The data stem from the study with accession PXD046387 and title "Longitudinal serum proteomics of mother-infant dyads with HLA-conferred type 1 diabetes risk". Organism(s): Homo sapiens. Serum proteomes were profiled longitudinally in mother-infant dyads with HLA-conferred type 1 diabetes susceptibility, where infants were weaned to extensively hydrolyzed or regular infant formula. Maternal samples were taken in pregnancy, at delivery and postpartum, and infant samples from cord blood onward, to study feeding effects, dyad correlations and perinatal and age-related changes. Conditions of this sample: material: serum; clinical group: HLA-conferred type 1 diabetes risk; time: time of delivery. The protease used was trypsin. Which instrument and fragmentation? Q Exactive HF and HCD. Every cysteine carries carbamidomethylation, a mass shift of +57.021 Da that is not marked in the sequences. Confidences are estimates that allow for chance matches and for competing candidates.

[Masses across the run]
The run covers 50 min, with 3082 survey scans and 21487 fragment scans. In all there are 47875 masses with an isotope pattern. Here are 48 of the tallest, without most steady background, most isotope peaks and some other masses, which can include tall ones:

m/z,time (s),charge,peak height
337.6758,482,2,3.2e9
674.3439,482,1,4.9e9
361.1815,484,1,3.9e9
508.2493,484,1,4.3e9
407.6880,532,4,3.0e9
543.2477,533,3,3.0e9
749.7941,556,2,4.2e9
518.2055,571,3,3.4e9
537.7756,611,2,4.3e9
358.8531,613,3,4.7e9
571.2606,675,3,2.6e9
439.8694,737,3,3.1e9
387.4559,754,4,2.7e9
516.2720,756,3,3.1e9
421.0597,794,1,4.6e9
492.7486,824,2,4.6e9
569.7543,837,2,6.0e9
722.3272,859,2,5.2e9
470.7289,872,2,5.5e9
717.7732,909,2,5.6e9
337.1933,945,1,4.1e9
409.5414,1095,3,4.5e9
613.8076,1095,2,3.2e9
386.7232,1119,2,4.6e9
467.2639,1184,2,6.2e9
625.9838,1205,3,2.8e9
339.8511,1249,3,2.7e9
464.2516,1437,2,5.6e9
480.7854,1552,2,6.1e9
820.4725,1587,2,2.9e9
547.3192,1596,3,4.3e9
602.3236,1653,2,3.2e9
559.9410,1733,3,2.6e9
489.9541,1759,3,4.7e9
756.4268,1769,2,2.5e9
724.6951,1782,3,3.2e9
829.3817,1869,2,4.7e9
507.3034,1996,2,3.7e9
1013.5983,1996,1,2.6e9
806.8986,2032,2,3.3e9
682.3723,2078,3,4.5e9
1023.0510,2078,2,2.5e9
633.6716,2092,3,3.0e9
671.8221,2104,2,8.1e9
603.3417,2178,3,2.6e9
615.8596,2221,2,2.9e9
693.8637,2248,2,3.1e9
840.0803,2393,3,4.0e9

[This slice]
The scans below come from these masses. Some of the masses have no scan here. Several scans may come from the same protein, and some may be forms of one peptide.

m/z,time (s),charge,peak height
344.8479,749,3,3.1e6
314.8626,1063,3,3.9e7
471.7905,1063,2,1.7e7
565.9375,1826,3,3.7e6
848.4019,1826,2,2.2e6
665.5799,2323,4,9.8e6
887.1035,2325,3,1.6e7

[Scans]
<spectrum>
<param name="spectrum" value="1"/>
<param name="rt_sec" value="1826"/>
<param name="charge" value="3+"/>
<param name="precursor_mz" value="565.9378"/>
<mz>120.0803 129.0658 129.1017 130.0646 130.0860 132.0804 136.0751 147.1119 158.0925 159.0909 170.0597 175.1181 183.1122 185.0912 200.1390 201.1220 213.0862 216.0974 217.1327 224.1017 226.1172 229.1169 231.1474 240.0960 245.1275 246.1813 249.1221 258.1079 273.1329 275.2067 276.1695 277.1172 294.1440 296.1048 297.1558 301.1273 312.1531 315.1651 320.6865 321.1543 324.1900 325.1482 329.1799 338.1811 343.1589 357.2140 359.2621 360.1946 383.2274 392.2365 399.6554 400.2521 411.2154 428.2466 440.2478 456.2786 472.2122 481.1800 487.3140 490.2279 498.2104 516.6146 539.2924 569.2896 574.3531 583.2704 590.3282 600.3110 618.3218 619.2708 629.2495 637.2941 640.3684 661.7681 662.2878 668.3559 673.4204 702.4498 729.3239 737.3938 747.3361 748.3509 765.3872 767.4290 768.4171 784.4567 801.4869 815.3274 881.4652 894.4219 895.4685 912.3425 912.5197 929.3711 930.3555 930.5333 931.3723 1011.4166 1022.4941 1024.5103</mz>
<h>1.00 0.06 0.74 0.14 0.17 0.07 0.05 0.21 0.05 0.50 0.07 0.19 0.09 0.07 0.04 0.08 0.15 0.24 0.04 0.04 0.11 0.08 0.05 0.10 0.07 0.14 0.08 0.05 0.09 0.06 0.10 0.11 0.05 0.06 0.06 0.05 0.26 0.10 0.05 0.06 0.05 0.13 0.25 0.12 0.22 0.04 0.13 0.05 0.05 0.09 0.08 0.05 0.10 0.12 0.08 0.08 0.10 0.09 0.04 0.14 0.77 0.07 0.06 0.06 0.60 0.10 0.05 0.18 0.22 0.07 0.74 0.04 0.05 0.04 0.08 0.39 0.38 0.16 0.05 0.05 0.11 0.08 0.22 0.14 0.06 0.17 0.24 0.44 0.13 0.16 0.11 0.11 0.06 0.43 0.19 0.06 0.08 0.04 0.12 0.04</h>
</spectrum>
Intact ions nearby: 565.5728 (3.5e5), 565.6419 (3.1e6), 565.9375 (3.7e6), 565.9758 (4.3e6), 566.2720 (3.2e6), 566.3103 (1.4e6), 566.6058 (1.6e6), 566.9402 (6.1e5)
Suggested sequence: LDKPDVVNWMCYR (0.99)
Fragment ions:
y3	498.2104
y4	629.2495
Imm-W	159.0909
y5	815.3274
y6	929.3711
b6	668.3559
PDV internal	312.1531
y1	175.1181
b7	767.4290
b8	881.4652
y2	338.1811
y6-NH3	912.3425
y3-NH3	481.1800
y5-NH3(2+)	399.6554
b2	229.1169
KPDV internal	440.2478
a2	201.1220
y2-NH3	321.1543
b5	569.2896
Imm-Y	136.0751
y1-NH3	158.0925
b3	357.2140
y7-NH3	1011.4166
Probably co-isolated: KFPSGTFEQVSQLVK/3 at m/z 565.64, with y1 147.1119, y2 246.1813, b2 276.1695, y3 359.2621, y5 574.3531, b6 618.3218, y6 673.4204, b7 765.3872, b9 1022.4941

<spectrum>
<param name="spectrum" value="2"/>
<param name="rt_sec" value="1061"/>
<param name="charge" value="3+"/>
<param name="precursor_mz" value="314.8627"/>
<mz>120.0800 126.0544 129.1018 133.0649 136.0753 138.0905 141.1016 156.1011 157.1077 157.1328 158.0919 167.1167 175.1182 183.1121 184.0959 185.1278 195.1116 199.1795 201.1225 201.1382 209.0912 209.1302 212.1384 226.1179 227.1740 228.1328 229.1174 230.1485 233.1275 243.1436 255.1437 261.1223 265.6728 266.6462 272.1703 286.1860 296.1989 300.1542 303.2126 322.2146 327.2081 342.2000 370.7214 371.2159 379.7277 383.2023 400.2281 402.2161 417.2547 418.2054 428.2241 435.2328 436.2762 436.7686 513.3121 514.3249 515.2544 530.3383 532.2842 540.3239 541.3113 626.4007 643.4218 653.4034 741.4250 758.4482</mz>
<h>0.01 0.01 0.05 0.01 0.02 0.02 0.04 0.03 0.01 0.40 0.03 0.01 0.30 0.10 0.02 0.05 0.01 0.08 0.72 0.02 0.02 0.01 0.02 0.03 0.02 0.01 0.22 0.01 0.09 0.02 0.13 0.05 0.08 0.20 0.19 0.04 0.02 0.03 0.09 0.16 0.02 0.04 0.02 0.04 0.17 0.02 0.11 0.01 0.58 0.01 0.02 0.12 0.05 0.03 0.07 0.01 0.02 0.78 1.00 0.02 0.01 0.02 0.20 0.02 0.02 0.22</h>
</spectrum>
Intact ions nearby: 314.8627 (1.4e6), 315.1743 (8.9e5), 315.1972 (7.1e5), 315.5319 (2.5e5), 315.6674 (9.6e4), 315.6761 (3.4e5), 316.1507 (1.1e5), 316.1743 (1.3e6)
Suggested sequence: ALDLINKR (0.99)
Fragment ions:
y4	530.3383
LD-CO internal	201.1225
y3	417.2547
a2	157.1328
y1	175.1182
y6	758.4482
LD internal	229.1174
y5	643.4218
y6(2+)	379.7277
y5(2+)	322.2146
y3-NH3	400.2281
y2	303.2126
y4(2+)	265.6728
LI-CO internal	199.1795
y4-NH3	513.3121
b2	185.1278
LDL internal	342.2000
y2-NH3	286.1860
y6-NH3(2+)	371.2159
b3	300.1542
y1-NH3	158.0919
NK internal	243.1436
y6-NH3	741.4250
y6-H2O(2+)	370.7214
y5-NH3	626.4007
LI internal	227.1740
y1-H2O	157.1077
y3(2+)	209.1302
b2-H2O	167.1167
IN internal	228.1328

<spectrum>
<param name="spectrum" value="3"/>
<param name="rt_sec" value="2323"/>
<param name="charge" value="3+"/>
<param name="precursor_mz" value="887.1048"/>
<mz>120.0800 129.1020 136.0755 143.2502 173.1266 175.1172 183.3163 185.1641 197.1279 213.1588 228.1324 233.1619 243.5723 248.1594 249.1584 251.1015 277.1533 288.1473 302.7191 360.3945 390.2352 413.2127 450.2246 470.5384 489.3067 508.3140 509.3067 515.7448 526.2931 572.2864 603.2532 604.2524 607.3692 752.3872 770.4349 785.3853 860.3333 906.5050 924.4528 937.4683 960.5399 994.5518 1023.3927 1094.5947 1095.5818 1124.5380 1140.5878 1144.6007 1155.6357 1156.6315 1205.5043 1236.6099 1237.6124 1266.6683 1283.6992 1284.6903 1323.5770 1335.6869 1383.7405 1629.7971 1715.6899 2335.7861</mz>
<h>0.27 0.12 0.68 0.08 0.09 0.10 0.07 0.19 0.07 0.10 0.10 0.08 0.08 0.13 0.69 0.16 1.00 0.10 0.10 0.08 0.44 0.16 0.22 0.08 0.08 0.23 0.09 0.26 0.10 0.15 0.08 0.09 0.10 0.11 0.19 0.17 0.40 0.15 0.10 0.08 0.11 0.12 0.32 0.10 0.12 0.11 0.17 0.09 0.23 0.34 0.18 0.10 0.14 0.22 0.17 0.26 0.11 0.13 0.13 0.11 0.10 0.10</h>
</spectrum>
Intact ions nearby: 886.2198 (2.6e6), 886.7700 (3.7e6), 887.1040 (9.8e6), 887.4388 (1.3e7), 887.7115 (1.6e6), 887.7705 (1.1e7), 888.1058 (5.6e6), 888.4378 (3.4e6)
Suggested sequence: VDRPFHFMIYEETSGMLLFLGR at M+1 (0.85)
Fragment ions:
Imm-Y	136.0755
Imm-F	120.0800
b8(2+)	515.7448
b7(2+)	450.2246
b9(2+)	572.2864
y8	906.5050
y1	175.1172
y10	1094.5947

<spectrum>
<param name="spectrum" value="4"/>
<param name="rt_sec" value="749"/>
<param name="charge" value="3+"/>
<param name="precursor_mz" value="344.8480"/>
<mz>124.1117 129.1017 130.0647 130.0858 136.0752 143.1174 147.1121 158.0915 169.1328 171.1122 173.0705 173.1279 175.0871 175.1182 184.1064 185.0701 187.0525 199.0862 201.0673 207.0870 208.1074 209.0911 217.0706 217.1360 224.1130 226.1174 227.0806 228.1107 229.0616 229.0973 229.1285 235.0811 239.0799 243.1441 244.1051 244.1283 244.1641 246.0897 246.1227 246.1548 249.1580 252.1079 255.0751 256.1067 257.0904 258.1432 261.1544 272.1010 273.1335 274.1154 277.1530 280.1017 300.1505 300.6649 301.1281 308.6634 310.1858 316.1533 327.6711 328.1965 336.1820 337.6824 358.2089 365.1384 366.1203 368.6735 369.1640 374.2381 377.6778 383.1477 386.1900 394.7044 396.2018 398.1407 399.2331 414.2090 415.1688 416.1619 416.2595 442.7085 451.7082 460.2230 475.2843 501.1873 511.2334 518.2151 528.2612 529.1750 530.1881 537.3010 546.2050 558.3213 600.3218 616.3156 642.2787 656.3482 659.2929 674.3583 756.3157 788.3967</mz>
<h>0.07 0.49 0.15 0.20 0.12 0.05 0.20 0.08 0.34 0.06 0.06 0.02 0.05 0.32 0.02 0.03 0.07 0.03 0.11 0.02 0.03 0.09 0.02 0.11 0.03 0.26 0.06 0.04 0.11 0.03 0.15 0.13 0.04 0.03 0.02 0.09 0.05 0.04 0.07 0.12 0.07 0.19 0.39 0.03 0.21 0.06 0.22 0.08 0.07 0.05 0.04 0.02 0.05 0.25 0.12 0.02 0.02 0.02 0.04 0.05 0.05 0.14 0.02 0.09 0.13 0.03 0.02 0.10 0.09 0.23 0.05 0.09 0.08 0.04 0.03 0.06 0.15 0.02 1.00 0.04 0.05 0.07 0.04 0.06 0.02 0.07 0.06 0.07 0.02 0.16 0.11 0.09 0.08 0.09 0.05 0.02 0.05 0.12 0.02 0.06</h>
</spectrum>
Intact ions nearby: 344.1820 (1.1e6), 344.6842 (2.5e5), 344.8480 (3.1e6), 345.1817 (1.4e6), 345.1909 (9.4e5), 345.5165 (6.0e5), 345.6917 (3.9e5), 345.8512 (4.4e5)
Suggested sequence: LMNHYINK (0.99)
Fragment ions:
y1-H2O	129.1017
y2	261.1544
y1-NH3	130.0858
y1	147.1121
y4	537.3010
y5(2+)	337.6824
Imm-Y	136.0752
y5	674.3583
a2	217.1360
y3	374.2381
y6(2+)	394.7044
y2-NH3	244.1283
y7(2+)	460.2230
y6	788.3967
y7-NH3(2+)	451.7082
y6-NH3(2+)	386.1900
b5	659.2929
y2-H2O	243.1441

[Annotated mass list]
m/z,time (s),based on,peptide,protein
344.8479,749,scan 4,LMNHYINK,SERPINA10
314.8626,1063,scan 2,ALDLINKR,HRG
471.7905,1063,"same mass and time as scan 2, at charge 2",ALDLINKR,HRG
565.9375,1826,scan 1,LDKPDVVNWMCYR,LCAT
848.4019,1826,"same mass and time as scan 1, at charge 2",LDKPDVVNWMCYR,LCAT
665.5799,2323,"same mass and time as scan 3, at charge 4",VDRPFHFMIYEETSGMLLFLGR at M+1,SERPINA10
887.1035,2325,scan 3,VDRPFHFMIYEETSGMLLFLGR at M+1,SERPINA10

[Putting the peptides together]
- Scans 3 and 4: 2 peptides of Protein Z-dependent protease inhibitor (SERPINA10, Q9UK55). These scans cover residues 204-211 and 416-437 of its 444 residues.